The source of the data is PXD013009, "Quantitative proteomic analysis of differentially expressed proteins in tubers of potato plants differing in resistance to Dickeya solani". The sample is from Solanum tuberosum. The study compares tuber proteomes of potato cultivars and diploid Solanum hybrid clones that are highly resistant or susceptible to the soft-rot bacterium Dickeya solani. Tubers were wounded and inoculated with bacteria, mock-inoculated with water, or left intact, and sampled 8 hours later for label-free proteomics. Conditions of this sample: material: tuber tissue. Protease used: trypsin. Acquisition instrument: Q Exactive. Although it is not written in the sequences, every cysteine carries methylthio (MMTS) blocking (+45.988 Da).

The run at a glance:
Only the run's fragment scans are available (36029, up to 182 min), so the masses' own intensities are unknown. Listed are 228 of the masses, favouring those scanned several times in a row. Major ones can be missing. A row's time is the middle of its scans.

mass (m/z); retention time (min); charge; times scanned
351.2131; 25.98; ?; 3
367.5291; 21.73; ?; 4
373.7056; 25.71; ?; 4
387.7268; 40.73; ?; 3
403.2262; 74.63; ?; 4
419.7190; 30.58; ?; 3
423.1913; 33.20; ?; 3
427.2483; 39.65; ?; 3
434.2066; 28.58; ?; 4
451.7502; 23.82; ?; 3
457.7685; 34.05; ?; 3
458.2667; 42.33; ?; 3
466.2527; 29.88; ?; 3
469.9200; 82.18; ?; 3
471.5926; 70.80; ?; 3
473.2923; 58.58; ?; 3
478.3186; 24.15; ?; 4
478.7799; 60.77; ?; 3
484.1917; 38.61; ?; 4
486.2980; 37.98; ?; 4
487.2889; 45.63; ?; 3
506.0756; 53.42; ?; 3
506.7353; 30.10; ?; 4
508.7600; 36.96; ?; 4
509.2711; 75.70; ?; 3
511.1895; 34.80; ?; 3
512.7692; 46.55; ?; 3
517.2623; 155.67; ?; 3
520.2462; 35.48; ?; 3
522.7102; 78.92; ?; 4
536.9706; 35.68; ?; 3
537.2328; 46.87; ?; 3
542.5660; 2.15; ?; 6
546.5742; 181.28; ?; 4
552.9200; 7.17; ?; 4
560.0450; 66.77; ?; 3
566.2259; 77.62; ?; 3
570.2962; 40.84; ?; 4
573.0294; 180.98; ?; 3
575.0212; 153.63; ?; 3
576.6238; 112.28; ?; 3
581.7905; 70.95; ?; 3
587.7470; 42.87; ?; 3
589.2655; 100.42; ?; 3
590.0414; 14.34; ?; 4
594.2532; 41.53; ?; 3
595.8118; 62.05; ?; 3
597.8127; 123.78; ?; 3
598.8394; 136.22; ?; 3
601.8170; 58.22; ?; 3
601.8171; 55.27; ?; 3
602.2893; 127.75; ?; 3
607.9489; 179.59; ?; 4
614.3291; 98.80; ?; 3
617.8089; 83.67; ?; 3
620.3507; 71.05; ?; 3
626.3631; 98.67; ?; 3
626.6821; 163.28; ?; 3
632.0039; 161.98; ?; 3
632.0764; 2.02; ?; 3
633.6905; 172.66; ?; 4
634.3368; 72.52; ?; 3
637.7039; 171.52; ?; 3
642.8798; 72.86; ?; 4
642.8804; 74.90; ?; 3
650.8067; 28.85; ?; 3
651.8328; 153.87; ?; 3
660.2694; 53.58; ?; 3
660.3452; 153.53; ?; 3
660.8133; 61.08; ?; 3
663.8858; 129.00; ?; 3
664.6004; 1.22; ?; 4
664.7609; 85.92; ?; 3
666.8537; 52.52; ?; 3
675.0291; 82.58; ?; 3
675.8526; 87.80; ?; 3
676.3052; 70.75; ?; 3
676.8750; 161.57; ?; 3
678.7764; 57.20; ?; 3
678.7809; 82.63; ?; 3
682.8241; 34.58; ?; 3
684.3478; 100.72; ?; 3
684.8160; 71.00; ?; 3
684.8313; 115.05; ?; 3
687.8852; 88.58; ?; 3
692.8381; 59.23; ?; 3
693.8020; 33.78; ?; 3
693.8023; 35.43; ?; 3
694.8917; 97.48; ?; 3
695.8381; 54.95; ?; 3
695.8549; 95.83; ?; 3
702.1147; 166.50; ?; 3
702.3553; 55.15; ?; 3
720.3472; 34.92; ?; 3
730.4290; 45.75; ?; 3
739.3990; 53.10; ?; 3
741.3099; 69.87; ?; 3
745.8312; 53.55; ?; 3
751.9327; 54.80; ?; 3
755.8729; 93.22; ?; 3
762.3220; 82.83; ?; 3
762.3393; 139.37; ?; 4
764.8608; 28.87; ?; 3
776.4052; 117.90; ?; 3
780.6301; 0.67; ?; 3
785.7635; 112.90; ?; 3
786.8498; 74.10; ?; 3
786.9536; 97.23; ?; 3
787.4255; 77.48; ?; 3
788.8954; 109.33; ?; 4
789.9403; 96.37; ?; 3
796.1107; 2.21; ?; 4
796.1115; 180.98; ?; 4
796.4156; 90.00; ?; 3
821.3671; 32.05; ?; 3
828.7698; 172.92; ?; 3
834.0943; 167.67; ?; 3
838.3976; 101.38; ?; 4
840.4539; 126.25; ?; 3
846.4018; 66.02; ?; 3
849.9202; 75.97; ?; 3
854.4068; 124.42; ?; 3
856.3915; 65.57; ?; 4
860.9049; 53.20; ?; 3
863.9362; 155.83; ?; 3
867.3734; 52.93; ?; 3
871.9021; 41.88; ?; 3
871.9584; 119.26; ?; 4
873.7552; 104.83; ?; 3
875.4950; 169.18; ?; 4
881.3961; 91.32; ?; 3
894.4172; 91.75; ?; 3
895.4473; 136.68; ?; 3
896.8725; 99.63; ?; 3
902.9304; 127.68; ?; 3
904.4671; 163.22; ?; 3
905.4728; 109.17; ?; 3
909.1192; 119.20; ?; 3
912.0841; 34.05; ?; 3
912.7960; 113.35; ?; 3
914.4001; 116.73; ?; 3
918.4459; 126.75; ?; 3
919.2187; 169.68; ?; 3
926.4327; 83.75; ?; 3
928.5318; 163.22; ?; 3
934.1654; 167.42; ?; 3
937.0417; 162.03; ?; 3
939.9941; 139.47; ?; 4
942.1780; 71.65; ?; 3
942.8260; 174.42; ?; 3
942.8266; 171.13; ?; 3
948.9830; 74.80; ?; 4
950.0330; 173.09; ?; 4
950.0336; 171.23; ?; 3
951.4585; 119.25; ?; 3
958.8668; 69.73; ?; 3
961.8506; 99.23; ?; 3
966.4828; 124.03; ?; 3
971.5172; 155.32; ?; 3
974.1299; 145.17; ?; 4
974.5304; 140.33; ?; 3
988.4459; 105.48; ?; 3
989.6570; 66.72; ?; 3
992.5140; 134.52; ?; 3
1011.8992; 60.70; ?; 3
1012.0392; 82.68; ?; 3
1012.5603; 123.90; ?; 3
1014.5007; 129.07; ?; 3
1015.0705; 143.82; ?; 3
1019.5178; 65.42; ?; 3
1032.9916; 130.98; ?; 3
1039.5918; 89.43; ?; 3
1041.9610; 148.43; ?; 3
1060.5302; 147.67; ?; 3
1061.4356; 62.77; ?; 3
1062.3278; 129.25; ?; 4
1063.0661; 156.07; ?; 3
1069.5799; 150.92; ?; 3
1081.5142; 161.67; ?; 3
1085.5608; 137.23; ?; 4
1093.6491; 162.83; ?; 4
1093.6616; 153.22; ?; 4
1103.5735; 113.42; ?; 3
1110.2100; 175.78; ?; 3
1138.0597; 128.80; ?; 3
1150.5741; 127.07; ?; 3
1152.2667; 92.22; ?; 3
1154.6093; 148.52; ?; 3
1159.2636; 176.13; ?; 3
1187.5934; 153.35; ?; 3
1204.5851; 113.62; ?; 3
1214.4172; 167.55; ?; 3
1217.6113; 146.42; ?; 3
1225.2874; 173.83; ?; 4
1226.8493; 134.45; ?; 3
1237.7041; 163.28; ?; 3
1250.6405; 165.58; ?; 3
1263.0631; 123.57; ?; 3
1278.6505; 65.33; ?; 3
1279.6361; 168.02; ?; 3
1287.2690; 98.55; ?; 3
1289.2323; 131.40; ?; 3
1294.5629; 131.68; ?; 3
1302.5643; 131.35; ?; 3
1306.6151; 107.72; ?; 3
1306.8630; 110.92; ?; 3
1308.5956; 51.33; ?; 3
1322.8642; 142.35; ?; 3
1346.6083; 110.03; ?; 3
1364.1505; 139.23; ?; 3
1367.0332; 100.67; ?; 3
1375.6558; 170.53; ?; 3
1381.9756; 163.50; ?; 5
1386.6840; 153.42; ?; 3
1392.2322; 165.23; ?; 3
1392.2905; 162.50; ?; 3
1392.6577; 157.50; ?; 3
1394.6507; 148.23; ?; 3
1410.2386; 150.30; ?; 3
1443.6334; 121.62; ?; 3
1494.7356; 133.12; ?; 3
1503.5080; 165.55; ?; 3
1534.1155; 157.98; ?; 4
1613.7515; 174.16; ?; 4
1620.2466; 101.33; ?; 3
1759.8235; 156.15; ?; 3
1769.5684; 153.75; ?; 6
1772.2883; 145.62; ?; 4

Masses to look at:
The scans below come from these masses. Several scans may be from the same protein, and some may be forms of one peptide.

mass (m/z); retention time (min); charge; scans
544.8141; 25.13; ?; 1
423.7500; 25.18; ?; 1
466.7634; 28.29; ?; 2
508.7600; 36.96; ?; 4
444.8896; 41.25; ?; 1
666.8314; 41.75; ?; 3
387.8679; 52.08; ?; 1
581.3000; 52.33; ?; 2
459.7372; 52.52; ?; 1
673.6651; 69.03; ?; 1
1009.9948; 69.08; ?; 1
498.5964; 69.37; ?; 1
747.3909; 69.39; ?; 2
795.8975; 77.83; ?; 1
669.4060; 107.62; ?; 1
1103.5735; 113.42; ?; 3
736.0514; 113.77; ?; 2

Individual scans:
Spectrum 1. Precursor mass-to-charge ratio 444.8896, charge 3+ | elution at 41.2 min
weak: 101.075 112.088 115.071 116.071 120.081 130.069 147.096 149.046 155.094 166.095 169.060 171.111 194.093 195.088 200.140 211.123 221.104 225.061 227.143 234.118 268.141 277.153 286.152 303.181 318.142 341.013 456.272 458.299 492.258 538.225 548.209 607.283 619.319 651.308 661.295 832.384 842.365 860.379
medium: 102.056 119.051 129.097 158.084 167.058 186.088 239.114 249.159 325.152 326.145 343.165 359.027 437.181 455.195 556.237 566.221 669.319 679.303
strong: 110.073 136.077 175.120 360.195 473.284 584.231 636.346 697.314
Identified fragments:
mz,ion
175.120,y1+ +R
303.181,y2+ +Q
360.195,y3+ +G
473.284,y4+ +L
636.346,y5+ +Y
239.114,b2+ +HT
455.195,b4+ +TD
584.231,b5+ +E
697.314,b6+ +I
860.379,b7+ +Y
286.152,y2-NH3+
619.319,y5-NH3+
221.104,b2-H2O+
437.181,b4-H2O+
566.221,b5-H2O+
679.303,b6-H2O+
842.365,b7-H2O+
211.123,a2+
556.237,a5+
669.319,a6+
832.384,a7+
186.088,internal GQ
249.159,internal IY-CO
277.153,internal IY
102.056,immonium E
110.073,immonium H
112.088,immonium R-NH3
136.077,immonium Y
Leading candidate: HTTDEIYLGQR
Certainty: 0.99
From: Probable linoleate 9S-lipoxygenase 8 (LOX1.8, O22508) (or a close relative)

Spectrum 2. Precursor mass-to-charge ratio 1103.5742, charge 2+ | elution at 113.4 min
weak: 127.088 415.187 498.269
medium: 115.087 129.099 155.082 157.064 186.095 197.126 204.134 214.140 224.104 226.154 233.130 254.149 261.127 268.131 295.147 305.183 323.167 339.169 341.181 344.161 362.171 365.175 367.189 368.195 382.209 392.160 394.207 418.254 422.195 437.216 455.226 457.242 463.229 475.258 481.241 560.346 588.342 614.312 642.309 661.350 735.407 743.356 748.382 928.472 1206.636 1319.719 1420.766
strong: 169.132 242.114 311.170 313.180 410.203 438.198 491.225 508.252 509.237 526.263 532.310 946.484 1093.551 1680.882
Identified fragments:
mz,ion
204.134,y2+ +GK
305.183,y3+ +T
532.310,y6+ +GGL
661.350,y7+ +E
748.382,y8+ +S
946.484,y10+ +PT
1093.551,y11+ +F
1206.636,y12+ +L
1319.719,y13+ +L
1420.766,y14+ +T
1680.882,y16+ +PY
242.114,b3+ +SGP
341.181,b4+ +V
455.226,b5+ +N
526.263,b6+ +A
928.472,y10-H2O+
224.104,b3-H2O+
437.216,b5-H2O+
438.198,b5-NH3+
508.252,b6-H2O+
509.237,b6-NH3+
498.269,a6+
127.088,internal GP-CO
155.082,internal GP
169.132,internal PV-CO
197.126,internal PV
254.149,internal GPV
311.170,internal PVN
344.161,internal PYT-H2O
362.171,internal PYT
368.195,internal GPVN
382.209,internal PVNA
475.258,internal PYTL
588.342,internal PYTLL
735.407,internal PYTLLF
Leading candidate: SGPVNAPYTLLFPTSEGGLTGK
Certainty: 0.99
From: Probable linoleate 9S-lipoxygenase 8 (LOX1.8, O22508) (or a close relative)

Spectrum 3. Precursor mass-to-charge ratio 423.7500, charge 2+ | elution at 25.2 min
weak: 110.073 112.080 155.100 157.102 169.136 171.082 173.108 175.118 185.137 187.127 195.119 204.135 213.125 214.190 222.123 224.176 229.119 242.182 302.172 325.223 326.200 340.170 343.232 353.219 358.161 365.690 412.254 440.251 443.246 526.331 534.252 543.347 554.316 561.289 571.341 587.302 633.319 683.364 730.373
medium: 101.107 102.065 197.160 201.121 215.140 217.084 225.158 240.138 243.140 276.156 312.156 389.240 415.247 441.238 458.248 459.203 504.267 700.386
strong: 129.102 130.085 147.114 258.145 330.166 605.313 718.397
Identified fragments:
mz,ion
147.114,y1+ +K
276.156,y2+ +E
389.240,y3+ +I
504.267,y4+ +D
605.313,y5+ +T
718.397,y6+ +L
242.182,b2+ +KL
343.232,b3+ +T
571.341,b5+ +DI
700.386,b6+ +E
129.102,y1-H2O+
130.085,y1-NH3+
258.145,y2-H2O+
587.302,y5-H2O+
224.176,b2-H2O+
225.158,b2-NH3+
325.223,b3-H2O+
440.251,b4-H2O+
441.238,b4-NH3+
554.316,b5-NH3+
683.364,b6-NH3+
101.107,a1+
214.190,a2+
543.347,a5+
215.140,internal LT
217.084,internal TD
229.119,internal DI
312.156,internal LTD-H2O
330.166,internal LTD
358.161,internal DIE
443.246,internal LTDI
Leading candidate: KLTDIEK
Certainty: 0.99
From: Probable linoleate 9S-lipoxygenase 8 (LOX1.8, O22508) (or a close relative)

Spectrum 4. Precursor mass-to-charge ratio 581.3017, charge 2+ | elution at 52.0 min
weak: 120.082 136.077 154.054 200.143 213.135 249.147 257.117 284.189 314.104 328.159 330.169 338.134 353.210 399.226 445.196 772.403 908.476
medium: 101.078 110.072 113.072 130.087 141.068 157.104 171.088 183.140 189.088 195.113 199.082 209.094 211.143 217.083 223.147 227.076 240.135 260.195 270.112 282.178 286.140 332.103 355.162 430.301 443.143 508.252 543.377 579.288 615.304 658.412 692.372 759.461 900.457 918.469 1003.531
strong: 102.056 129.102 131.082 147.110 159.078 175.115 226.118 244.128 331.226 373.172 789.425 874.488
Identified fragments:
mz,ion
508.252,y4+
579.288,y5+ +A
692.372,y6+ +L
789.425,y7+ +P
918.469,y8+ +E
244.128,b2+ +DK
373.172,b3+ +E
772.403,y7-NH3+
900.457,y8-H2O+
226.118,b2-H2O+
355.162,b3-H2O+
102.056,immonium E
120.082,immonium F
Leading candidate: DKEPLAAFDR
Certainty: 0.90
From: Probable linoleate 9S-lipoxygenase 8 (LOX1.8, O22508) (or a close relative)

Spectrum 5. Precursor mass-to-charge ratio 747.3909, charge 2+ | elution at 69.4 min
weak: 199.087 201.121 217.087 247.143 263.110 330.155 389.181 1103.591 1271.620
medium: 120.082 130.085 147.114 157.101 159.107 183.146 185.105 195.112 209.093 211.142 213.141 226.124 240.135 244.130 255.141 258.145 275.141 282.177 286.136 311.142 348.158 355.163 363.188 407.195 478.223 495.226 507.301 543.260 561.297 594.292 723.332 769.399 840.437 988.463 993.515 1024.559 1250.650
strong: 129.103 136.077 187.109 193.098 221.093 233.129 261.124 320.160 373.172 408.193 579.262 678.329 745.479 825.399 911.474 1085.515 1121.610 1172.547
Compared with scan 4, the neutral mass is about 332.18 Da heavier. Recurring here: scan 4's b2+ and b3+. Shifted by that mass: that scan's y4+ to 840.437 (y7+ here), y5+ to 911.474 (y8+ here), y6+ to 1024.559 (y9+ here), y7+ to 1121.610 (y10+ here), y8+ to 1250.650 (y11+ here).
Identified fragments:
mz,ion
147.114,y1+ +K
507.301,y4+ +RFG
769.399,y6+ +FD
840.437,y7+ +A
911.474,y8+ +A
1024.559,y9+ +L
1121.610,y10+ +P
1250.650,y11+ +E
244.130,b2+ +DK
373.172,b3+ +E
129.103,y1-H2O+
130.085,y1-NH3+
187.109,y2-NH3+
1103.591,y10-H2O+
355.163,b3-H2O+
120.082,immonium F
Leading candidate: DKEPLAAFDRFGK
Certainty: 0.99
From: Probable linoleate 9S-lipoxygenase 8 (LOX1.8, O22508) (or a close relative)

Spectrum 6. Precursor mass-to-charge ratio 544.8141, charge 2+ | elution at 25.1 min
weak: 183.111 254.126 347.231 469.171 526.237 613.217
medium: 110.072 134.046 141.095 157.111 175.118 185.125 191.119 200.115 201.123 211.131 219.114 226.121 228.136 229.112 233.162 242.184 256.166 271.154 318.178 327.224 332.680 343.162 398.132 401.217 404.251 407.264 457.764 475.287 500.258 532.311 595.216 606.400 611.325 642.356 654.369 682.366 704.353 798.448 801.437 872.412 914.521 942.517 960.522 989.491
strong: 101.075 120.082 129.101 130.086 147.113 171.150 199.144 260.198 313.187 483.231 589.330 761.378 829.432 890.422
Identified fragments:
mz,ion
147.113,y1+ +K
260.198,y2+ +L
407.264,y3+ +F
606.400,y5+ +KA
271.154,b2+ +RN
483.231,b4+ +PD
611.325,b5+ +K
682.366,b6+ +A
829.432,b7+ +F
942.517,b8+ +L
129.101,y1-H2O+
130.086,y1-NH3+
914.521,y8-H2O+
457.764,y8-H2O++
254.126,b2-NH3+
332.680,b6-H2O++
654.369,a6+
801.437,a7+
120.082,immonium F
Leading candidate: RNPDKAFLK
Certainty: 0.99
From: Probable linoleate 9S-lipoxygenase 8 (LOX1.8, O22508) (or a close relative)

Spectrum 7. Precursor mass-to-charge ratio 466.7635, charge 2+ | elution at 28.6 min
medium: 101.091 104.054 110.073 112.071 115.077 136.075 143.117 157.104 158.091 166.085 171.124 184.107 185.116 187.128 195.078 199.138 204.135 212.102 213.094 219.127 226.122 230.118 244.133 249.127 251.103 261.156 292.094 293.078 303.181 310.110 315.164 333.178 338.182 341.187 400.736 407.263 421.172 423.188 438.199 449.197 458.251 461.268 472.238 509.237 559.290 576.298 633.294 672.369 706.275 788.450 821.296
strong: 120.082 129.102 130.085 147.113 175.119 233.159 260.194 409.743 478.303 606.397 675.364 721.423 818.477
Compared with scan 6, this peptide measures about 156.10 Da lighter. Recurring here: that scan's y1+, y2+, y3+ and y5+.
Identified fragments:
mz,ion
147.113,y1+ +K
260.194,y2+ +L
407.263,y3+ +F
478.303,y4+ +A
606.397,y5+ +K
721.423,y6+ +D
818.477,y7+ +P
409.743,y7++
212.102,b2+ +NP
129.102,y1-H2O+
130.085,y1-NH3+
461.268,y4-NH3+
400.736,y7-H2O++
195.078,b2-NH3+
438.199,b4-NH3+
509.237,b5-NH3+
184.107,a2+
458.251,precursor-NH3++
315.164,internal DKA
559.290,internal PDKAF
672.369,internal PDKAFL
120.082,immonium F
Leading candidate: NPDKAFLK
Certainty: 0.99
From: Probable linoleate 9S-lipoxygenase 8 (LOX1.8, O22508) (or a close relative)

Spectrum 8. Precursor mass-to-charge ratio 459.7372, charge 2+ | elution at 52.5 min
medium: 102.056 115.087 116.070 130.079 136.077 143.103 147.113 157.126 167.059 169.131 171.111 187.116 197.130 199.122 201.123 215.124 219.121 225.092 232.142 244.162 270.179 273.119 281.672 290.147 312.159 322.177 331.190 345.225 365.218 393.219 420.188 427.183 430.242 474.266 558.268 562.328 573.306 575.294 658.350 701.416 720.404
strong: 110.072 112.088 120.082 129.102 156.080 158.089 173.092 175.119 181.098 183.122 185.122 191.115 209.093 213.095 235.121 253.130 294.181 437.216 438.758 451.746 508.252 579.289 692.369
Compared with scan 4, this peptide measures about 243.13 Da lighter. Shared peaks include scan 4's y4+, y5+ and y6+.
Identified fragments:
mz,ion
175.119,y1+ +R
290.147,y2+ +D
437.216,y3+ +F
508.252,y4+ +A
579.289,y5+ +A
692.369,y6+ +L
273.119,y2-NH3+
420.188,y3-NH3+
209.093,b2-H2O+
322.177,b3-H2O+
393.219,b4-H2O+
102.056,a1+
112.088,immonium R-NH3
120.082,immonium F
Leading candidate: EPLAAFDR
Certainty: 0.98
From: Probable linoleate 9S-lipoxygenase 8 (LOX1.8, O22508) (or a close relative)

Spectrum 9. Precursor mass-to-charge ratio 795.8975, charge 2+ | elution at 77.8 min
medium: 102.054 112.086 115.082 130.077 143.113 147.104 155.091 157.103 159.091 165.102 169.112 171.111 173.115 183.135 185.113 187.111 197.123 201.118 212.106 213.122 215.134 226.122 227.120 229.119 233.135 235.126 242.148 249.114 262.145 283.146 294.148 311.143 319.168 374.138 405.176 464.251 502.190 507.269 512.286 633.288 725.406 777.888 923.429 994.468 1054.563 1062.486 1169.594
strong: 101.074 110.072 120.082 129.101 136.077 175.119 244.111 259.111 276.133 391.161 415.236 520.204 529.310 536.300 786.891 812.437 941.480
Identified fragments:
mz,ion
175.119,y1+ +R
529.310,y5+
415.236,y8++ +SGR
536.300,y10++ +LE
405.176,b3+ +(ac)-SFQ
520.204,b4+ +D
633.288,b5+ +L
1062.486,b9+
512.286,y5-NH3+
725.406,y7-NH3+
812.437,y8-NH3+
941.480,y9-NH3+
1054.563,y10-NH3+
1169.594,y11-NH3+
502.190,b4-H2O+
102.054,a1+
786.891,precursor-H2O++
229.119,internal DL
276.133,internal FQ
391.161,internal FQD
112.086,immonium R-NH3
120.082,immonium F
Leading candidate: (ac)-SFQDLESGRPLGSR
Certainty: 0.98
From: t-SNARE coiled-coil homology domain-containing protein (KY290_035148, A0ABQ7U5A4)

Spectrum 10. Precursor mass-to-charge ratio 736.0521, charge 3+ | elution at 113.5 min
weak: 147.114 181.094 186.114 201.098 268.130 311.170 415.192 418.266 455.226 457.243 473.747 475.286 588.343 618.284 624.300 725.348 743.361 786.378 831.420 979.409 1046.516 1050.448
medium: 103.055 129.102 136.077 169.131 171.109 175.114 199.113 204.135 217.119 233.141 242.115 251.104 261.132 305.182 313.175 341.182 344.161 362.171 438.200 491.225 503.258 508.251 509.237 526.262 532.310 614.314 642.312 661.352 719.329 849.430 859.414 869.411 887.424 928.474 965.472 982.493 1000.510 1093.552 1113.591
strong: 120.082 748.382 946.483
The same neutral mass as scan 2, at another charge and at about the same time. Recurring here: scan 2's b6+, y2+, y3+, y6+, y7+, y8+, y10+ and y11+.
Identified fragments:
mz,ion
147.114,y1+ +K
204.135,y2+ +G
305.182,y3+ +T
418.266,y4+ +L
475.286,y5+ +G
532.310,y6+ +G
661.352,y7+ +E
748.382,y8+ +S
849.430,y9+ +T
946.483,y10+ +P
473.747,y10++
1093.552,y11+ +F
242.115,b3+ +SGP
341.182,b4+ +V
455.226,b5+ +N
526.262,b6+ +A
786.378,b8+ +PY
887.424,b9+ +T
1000.510,b10+ +L
1113.591,b11+ +L
129.102,y1-H2O+
831.420,y9-H2O+
928.474,y10-H2O+
438.200,b5-NH3+
508.251,b6-H2O+
509.237,b6-NH3+
869.411,b9-H2O+
982.493,b10-H2O+
311.170,internal PVN
344.161,internal PYT-H2O
362.171,internal PYT
588.343,internal PYTLL
120.082,immonium F
136.077,immonium Y
Leading candidate: SGPVNAPYTLLFPTSEGGLTGK
Certainty: 0.99
From: Probable linoleate 9S-lipoxygenase 8 (LOX1.8, O22508) (or a close relative)
Probably co-isolated: DYSKPVQEVIAEMTDGGVDR, charge 3, m/z 737.02; its peaks: y5+ 503.258, y6+ 618.284, y7+ 719.329, y9+ 979.409, b9+ 1046.516, y10+ 1050.448

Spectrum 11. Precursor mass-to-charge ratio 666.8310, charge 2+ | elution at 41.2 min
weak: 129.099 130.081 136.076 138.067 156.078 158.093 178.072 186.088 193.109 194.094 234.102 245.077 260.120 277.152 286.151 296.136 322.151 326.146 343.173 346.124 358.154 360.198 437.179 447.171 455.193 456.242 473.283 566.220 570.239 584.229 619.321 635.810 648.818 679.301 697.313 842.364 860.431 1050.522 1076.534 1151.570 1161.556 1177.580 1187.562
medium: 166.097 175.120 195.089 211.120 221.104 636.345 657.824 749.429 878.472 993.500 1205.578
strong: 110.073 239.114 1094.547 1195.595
Same neutral mass as scan 1, at another charge and at about the same time. Shared peaks include scan 1's b2+, b4+, b5+, b6+, y1+, y3+, y4+ and y5+.
Identified fragments:
mz,ion
175.120,y1+ +R
360.198,y3+ +GQ
473.283,y4+ +L
636.345,y5+ +Y
749.429,y6+ +I
878.472,y7+ +E
993.500,y8+ +D
1094.547,y9+ +T
1195.595,y10+ +T
239.114,b2+ +HT
455.193,b4+ +TD
584.229,b5+ +E
697.313,b6+ +I
158.093,y1-NH3+
286.151,y2-NH3+
343.173,y3-NH3+
619.321,y5-NH3+
1076.534,y9-H2O+
1177.580,y10-H2O+
221.104,b2-H2O+
322.151,b3-H2O+
437.179,b4-H2O+
566.220,b5-H2O+
679.301,b6-H2O+
842.364,b7-H2O+
211.120,a2+
657.824,precursor-H2O++
186.088,internal GQ
245.077,internal DE
277.152,internal IY
346.124,internal TDE
447.171,internal TTDE
110.073,immonium H
136.076,immonium Y
Leading candidate: HTTDEIYLGQR
Certainty: 0.99
From: Probable linoleate 9S-lipoxygenase 8 (LOX1.8, O22508) (or a close relative)

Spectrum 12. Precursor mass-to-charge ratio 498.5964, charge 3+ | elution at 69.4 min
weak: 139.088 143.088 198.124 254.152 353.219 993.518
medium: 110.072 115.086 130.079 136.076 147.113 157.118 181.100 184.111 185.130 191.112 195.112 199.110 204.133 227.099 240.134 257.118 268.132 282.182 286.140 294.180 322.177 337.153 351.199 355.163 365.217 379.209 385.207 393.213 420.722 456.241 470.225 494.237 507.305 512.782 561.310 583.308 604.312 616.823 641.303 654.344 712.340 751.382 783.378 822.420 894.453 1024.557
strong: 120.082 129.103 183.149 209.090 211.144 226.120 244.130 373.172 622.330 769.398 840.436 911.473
The same neutral mass as scan 5, in a different charge state and at about the same time. The peaks in common include scan 5's b2+, b3+, y1+, y4+, y6+, y7+, y8+ and y9+.
Identified fragments:
mz,ion
147.113,y1+ +K
204.133,y2+ +G
351.199,y3+ +F
507.305,y4+ +R
622.330,y5+ +D
769.398,y6+ +F
385.207,y6++
840.436,y7+ +A
420.722,y7++
911.473,y8+ +A
456.241,y8++
1024.557,y9+ +L
512.782,y9++
561.310,y10++ +P
244.130,b2+ +DK
373.172,b3+ +E
470.225,b4+ +P
583.308,b5+ +L
654.344,b6+ +A
129.103,y1-H2O+
751.382,y6-H2O+
822.420,y7-H2O+
894.453,y8-NH3+
616.823,y11-H2O++
226.120,b2-H2O+
227.099,b2-NH3+
355.163,b3-H2O+
183.149,internal PL-CO
185.130,internal LA
211.144,internal PL
282.182,internal PLA
353.219,internal PLAA
120.082,immonium F
Leading candidate: DKEPLAAFDRFGK
Certainty: 0.99
From: Probable linoleate 9S-lipoxygenase 8 (LOX1.8, O22508) (or a close relative)

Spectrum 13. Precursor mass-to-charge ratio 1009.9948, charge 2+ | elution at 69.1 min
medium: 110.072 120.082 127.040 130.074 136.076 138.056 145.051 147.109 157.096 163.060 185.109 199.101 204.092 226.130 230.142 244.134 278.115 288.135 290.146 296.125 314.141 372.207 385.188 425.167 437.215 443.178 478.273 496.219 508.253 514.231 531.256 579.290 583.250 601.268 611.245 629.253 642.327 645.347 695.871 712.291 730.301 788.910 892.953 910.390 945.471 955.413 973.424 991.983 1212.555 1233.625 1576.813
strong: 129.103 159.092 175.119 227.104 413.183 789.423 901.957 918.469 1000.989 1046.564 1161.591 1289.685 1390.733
Against scan 4, this peptide measures about 857.39 Da heavier. Shared peaks include that scan's y4+, y5+, y7+ and y8+.
Identified fragments:
mz,ion
175.119,y1+ +R
290.146,y2+ +D
437.215,y3+ +F
508.253,y4+ +A
579.290,y5+ +A
789.423,y7+ +PL
918.469,y8+ +E
1046.564,y9+ +K
1161.591,y10+ +D
1289.685,y11+ +K
645.347,y11++
1390.733,y12+ +T
695.871,y12++
1576.813,y13+ +W
788.910,y13++
901.957,y15++ +PE
945.471,y16++ +S
443.178,b4+
629.253,b5+ +W
730.301,b6+ +T
973.424,b8+ +KD
892.953,y15-H2O++
296.125,b3-H2O+
425.167,b4-H2O+
611.245,b5-H2O+
712.291,b6-H2O+
955.413,b8-H2O+
1212.555,b10-H2O+
1000.989,precursor-H2O++
227.104,internal PE
288.135,internal WT
413.183,internal PEW
514.231,internal PEWT
531.256,internal WTKD
642.327,internal PEWTK
120.082,immonium F
159.092,immonium W
Leading candidate: ESPEWTKDKEPLAAFDR
Certainty: 0.99
From: Probable linoleate 9S-lipoxygenase 8 (LOX1.8, O22508) (or a close relative)

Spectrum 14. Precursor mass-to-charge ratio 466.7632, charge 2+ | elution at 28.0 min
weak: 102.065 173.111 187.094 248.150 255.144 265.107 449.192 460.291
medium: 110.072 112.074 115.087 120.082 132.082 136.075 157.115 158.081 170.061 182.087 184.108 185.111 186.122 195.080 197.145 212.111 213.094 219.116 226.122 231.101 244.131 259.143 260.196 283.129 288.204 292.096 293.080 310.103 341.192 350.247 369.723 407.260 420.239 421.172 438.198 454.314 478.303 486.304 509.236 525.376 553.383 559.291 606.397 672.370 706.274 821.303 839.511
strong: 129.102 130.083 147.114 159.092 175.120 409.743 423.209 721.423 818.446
The same precursor as scan 7. Shared peaks include scan 7's y1+, y2+, y3+, y4+, y5+, y6+ and y7++.
Identified fragments:
mz,ion
147.114,y1+ +K
260.196,y2+ +L
407.260,y3+ +F
478.303,y4+ +A
606.397,y5+ +K
721.423,y6+ +D
409.743,y7++ +P
129.102,y1-H2O+
460.291,y4-H2O+
195.080,b2-NH3+
310.103,b3-NH3+
438.198,b4-NH3+
509.236,b5-NH3+
184.108,a2+
559.291,internal PDKAF
672.370,internal PDKAFL
120.082,immonium F
Leading candidate: NPDKAFLK
Certainty: 0.99
From: Probable linoleate 9S-lipoxygenase 8 (LOX1.8, O22508) (or a close relative)

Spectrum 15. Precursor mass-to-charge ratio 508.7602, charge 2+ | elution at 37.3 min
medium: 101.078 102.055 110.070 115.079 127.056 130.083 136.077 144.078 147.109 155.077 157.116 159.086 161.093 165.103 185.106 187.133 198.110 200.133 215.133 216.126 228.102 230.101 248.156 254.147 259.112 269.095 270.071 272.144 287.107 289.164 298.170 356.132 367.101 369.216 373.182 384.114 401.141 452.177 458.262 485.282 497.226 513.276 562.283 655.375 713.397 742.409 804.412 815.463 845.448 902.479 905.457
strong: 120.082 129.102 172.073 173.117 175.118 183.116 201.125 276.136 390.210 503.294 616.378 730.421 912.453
Identified fragments:
mz,ion
175.118,y1+ +R
289.164,y2+ +N
390.210,y3+ +T
503.294,y4+ +L
616.378,y5+ +I
730.421,y6+ +N
845.448,y7+ +D
902.479,y8+ +G
172.073,b2+ +NG
401.141,b4+ +DN
373.182,y3-NH3+
485.282,y4-H2O+
713.397,y6-NH3+
270.071,b3-NH3+
384.114,b4-NH3+
144.078,a2+
Leading candidate: NGDNILTNR
Certainty: 0.99
From: Probable linoleate 9S-lipoxygenase 8 (LOX1.8, O22508) (or a close relative)
Probably co-isolated: LSAASKPSIAA, charge 2, m/z 508.29; its peaks: y2+ 161.093, b2+ 201.125, y5+ 458.262, b7+ 655.375, b8+ 742.409, y9+ 815.463

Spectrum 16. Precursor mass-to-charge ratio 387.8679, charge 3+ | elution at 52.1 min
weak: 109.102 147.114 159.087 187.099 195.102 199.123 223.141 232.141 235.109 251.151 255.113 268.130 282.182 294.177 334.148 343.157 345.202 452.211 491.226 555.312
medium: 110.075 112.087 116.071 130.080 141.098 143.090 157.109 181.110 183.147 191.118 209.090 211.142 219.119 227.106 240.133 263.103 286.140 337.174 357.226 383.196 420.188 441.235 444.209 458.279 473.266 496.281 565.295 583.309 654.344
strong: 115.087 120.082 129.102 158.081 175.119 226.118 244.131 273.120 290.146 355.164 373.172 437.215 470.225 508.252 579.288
The same neutral mass as scan 4, at another charge and at about the same time. The peaks in common include scan 4's b2+, b3+, y4+ and y5+.
Identified fragments:
mz,ion
175.119,y1+ +R
290.146,y2+ +D
437.215,y3+ +F
508.252,y4+ +A
579.288,y5+ +A
244.131,b2+ +DK
373.172,b3+ +E
470.225,b4+ +P
583.309,b5+ +L
654.344,b6+ +A
157.109,y1-H2O+
273.120,y2-NH3+
420.188,y3-NH3+
491.226,y4-NH3+
226.118,b2-H2O+
227.106,b2-NH3+
355.164,b3-H2O+
452.211,b4-H2O+
565.295,b5-H2O+
555.312,a5+
211.142,internal PL
235.109,internal FD-CO
263.103,internal FD
282.182,internal PLA
112.087,immonium R-NH3
120.082,immonium F
Leading candidate: DKEPLAAFDR
Certainty: 0.99
From: Probable linoleate 9S-lipoxygenase 8 (LOX1.8, O22508) (or a close relative)

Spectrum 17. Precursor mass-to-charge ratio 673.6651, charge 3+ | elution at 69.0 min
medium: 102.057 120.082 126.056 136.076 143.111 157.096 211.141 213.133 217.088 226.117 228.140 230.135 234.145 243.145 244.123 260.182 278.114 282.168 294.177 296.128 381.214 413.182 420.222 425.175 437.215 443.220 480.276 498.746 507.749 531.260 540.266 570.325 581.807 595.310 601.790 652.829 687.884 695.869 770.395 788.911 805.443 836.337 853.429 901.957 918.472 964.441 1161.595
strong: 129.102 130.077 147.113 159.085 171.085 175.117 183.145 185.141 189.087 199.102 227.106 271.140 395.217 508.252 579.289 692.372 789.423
The same neutral mass as scan 13, at another charge and at about the same time. Shared peaks include scan 13's y4+, y5+, y7+, y8+, y10+, y12++, y13++ and y15++.
Identified fragments:
mz,ion
175.117,y1+ +R
437.215,y3+ +FD
508.252,y4+ +A
579.289,y5+ +A
692.372,y6+ +L
789.423,y7+ +P
395.217,y7++
918.472,y8+ +E
1161.595,y10+ +DK
695.869,y12++ +TK
788.911,y13++ +W
853.429,y14++ +E
901.957,y15++ +P
102.057,a1+
189.087,a2+
413.182,internal PEW
531.260,internal WTKD
120.082,immonium F
Leading candidate: ESPEWTKDKEPLAAFDR
Certainty: 0.99
From: Probable linoleate 9S-lipoxygenase 8 (LOX1.8, O22508) (or a close relative)

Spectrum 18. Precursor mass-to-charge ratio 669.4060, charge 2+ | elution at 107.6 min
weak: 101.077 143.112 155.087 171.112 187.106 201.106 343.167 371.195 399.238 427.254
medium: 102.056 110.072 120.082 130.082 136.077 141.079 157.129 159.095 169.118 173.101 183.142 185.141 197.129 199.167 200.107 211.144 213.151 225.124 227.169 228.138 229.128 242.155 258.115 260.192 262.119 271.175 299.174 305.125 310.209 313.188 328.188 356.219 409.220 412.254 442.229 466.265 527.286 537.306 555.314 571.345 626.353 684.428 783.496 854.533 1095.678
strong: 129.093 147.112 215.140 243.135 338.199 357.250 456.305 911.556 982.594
Identified fragments:
mz,ion
147.112,y1+ +K
357.250,y3+ +PL
571.345,y5+ +DV
684.428,y6+ +L
783.496,y7+ +V
854.533,y8+ +A
911.556,y9+ +G
982.594,y10+ +A
1095.678,y11+ +L
243.135,b2+ +EL
356.219,b3+ +L
427.254,b4+ +A
555.314,b6+ +GA
225.124,b2-H2O+
466.265,b5-H2O+
537.306,b6-H2O+
102.056,a1+
215.140,a2+
171.112,internal AV
197.129,internal VP
211.144,internal PL
299.174,internal AGAV
313.188,internal LAGA
328.188,internal VLD
Leading candidate: ELLAGAVLDVPLK
Certainty: 0.99
From: LysM domain-containing protein (KY290_003337, A0ABQ7WSM9)

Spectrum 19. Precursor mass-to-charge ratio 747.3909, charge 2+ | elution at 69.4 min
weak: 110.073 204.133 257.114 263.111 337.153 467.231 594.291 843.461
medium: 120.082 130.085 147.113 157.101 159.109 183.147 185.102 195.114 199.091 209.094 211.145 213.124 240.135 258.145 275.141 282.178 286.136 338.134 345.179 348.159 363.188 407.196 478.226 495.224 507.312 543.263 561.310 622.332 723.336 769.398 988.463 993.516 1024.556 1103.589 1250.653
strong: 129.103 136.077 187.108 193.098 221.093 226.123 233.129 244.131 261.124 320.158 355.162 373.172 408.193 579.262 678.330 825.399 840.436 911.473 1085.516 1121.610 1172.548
The same precursor as scan 5 and at about the same time. The peaks in common include scan 5's b3+, y1+, y6+, y7+, y8+, y9+, y10+ and y11+.
Identified fragments:
mz,ion
147.113,y1+ +K
204.133,y2+ +G
622.332,y5+ +DRF
769.398,y6+ +F
840.436,y7+ +A
911.473,y8+ +A
1024.556,y9+ +L
1121.610,y10+ +P
561.310,y10++
1250.653,y11+ +E
244.131,b2+ +DK
373.172,b3+ +E
129.103,y1-H2O+
130.085,y1-NH3+
187.108,y2-NH3+
355.162,b3-H2O+
345.179,a3+
120.082,immonium F
Leading candidate: DKEPLAAFDRFGK
Certainty: 0.99
From: Probable linoleate 9S-lipoxygenase 8 (LOX1.8, O22508) (or a close relative)

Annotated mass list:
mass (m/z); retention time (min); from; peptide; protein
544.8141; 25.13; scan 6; RNPDKAFLK; LOX1.8 (or a close relative)
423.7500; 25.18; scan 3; KLTDIEK; LOX1.8 (or a close relative)
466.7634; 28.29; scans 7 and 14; NPDKAFLK; LOX1.8 (or a close relative)
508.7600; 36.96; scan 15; NGDNILTNR; LOX1.8 (or a close relative)
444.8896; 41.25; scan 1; HTTDEIYLGQR; LOX1.8 (or a close relative)
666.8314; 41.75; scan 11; HTTDEIYLGQR; LOX1.8 (or a close relative)
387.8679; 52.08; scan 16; DKEPLAAFDR; LOX1.8 (or a close relative)
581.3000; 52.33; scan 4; DKEPLAAFDR; LOX1.8 (or a close relative)
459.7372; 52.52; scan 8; EPLAAFDR; LOX1.8 (or a close relative)
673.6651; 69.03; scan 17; ESPEWTKDKEPLAAFDR; LOX1.8 (or a close relative)
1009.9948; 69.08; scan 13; ESPEWTKDKEPLAAFDR; LOX1.8 (or a close relative)
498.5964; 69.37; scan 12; DKEPLAAFDRFGK; LOX1.8 (or a close relative)
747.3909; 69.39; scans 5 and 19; DKEPLAAFDRFGK; LOX1.8 (or a close relative)
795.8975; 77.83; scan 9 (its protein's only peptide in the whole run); (ac)-SFQDLESGRPLGSR; t-SNARE coiled-coil homology domain-containing protein (A0ABQ7U5A4) (rests on one peptide)
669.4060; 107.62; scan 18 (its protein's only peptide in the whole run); ELLAGAVLDVPLK; LysM domain-containing protein (A0ABQ7WSM9) (rests on one peptide)
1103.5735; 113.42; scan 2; SGPVNAPYTLLFPTSEGGLTGK; LOX1.8 (or a close relative)
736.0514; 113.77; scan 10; SGPVNAPYTLLFPTSEGGLTGK; LOX1.8 (or a close relative)

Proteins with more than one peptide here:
- Scans 1, 2, 3, 4, 5, 6, 7, 8, 10, 11, 12, 13, 14, 15, 16, 17 and 19: 10 peptides of Probable linoleate 9S-lipoxygenase 8 (LOX1.8, O22508). These scans cover residues 751-759, 780-817 and 823-853 of its 861 residues. Each could also come from a close relative.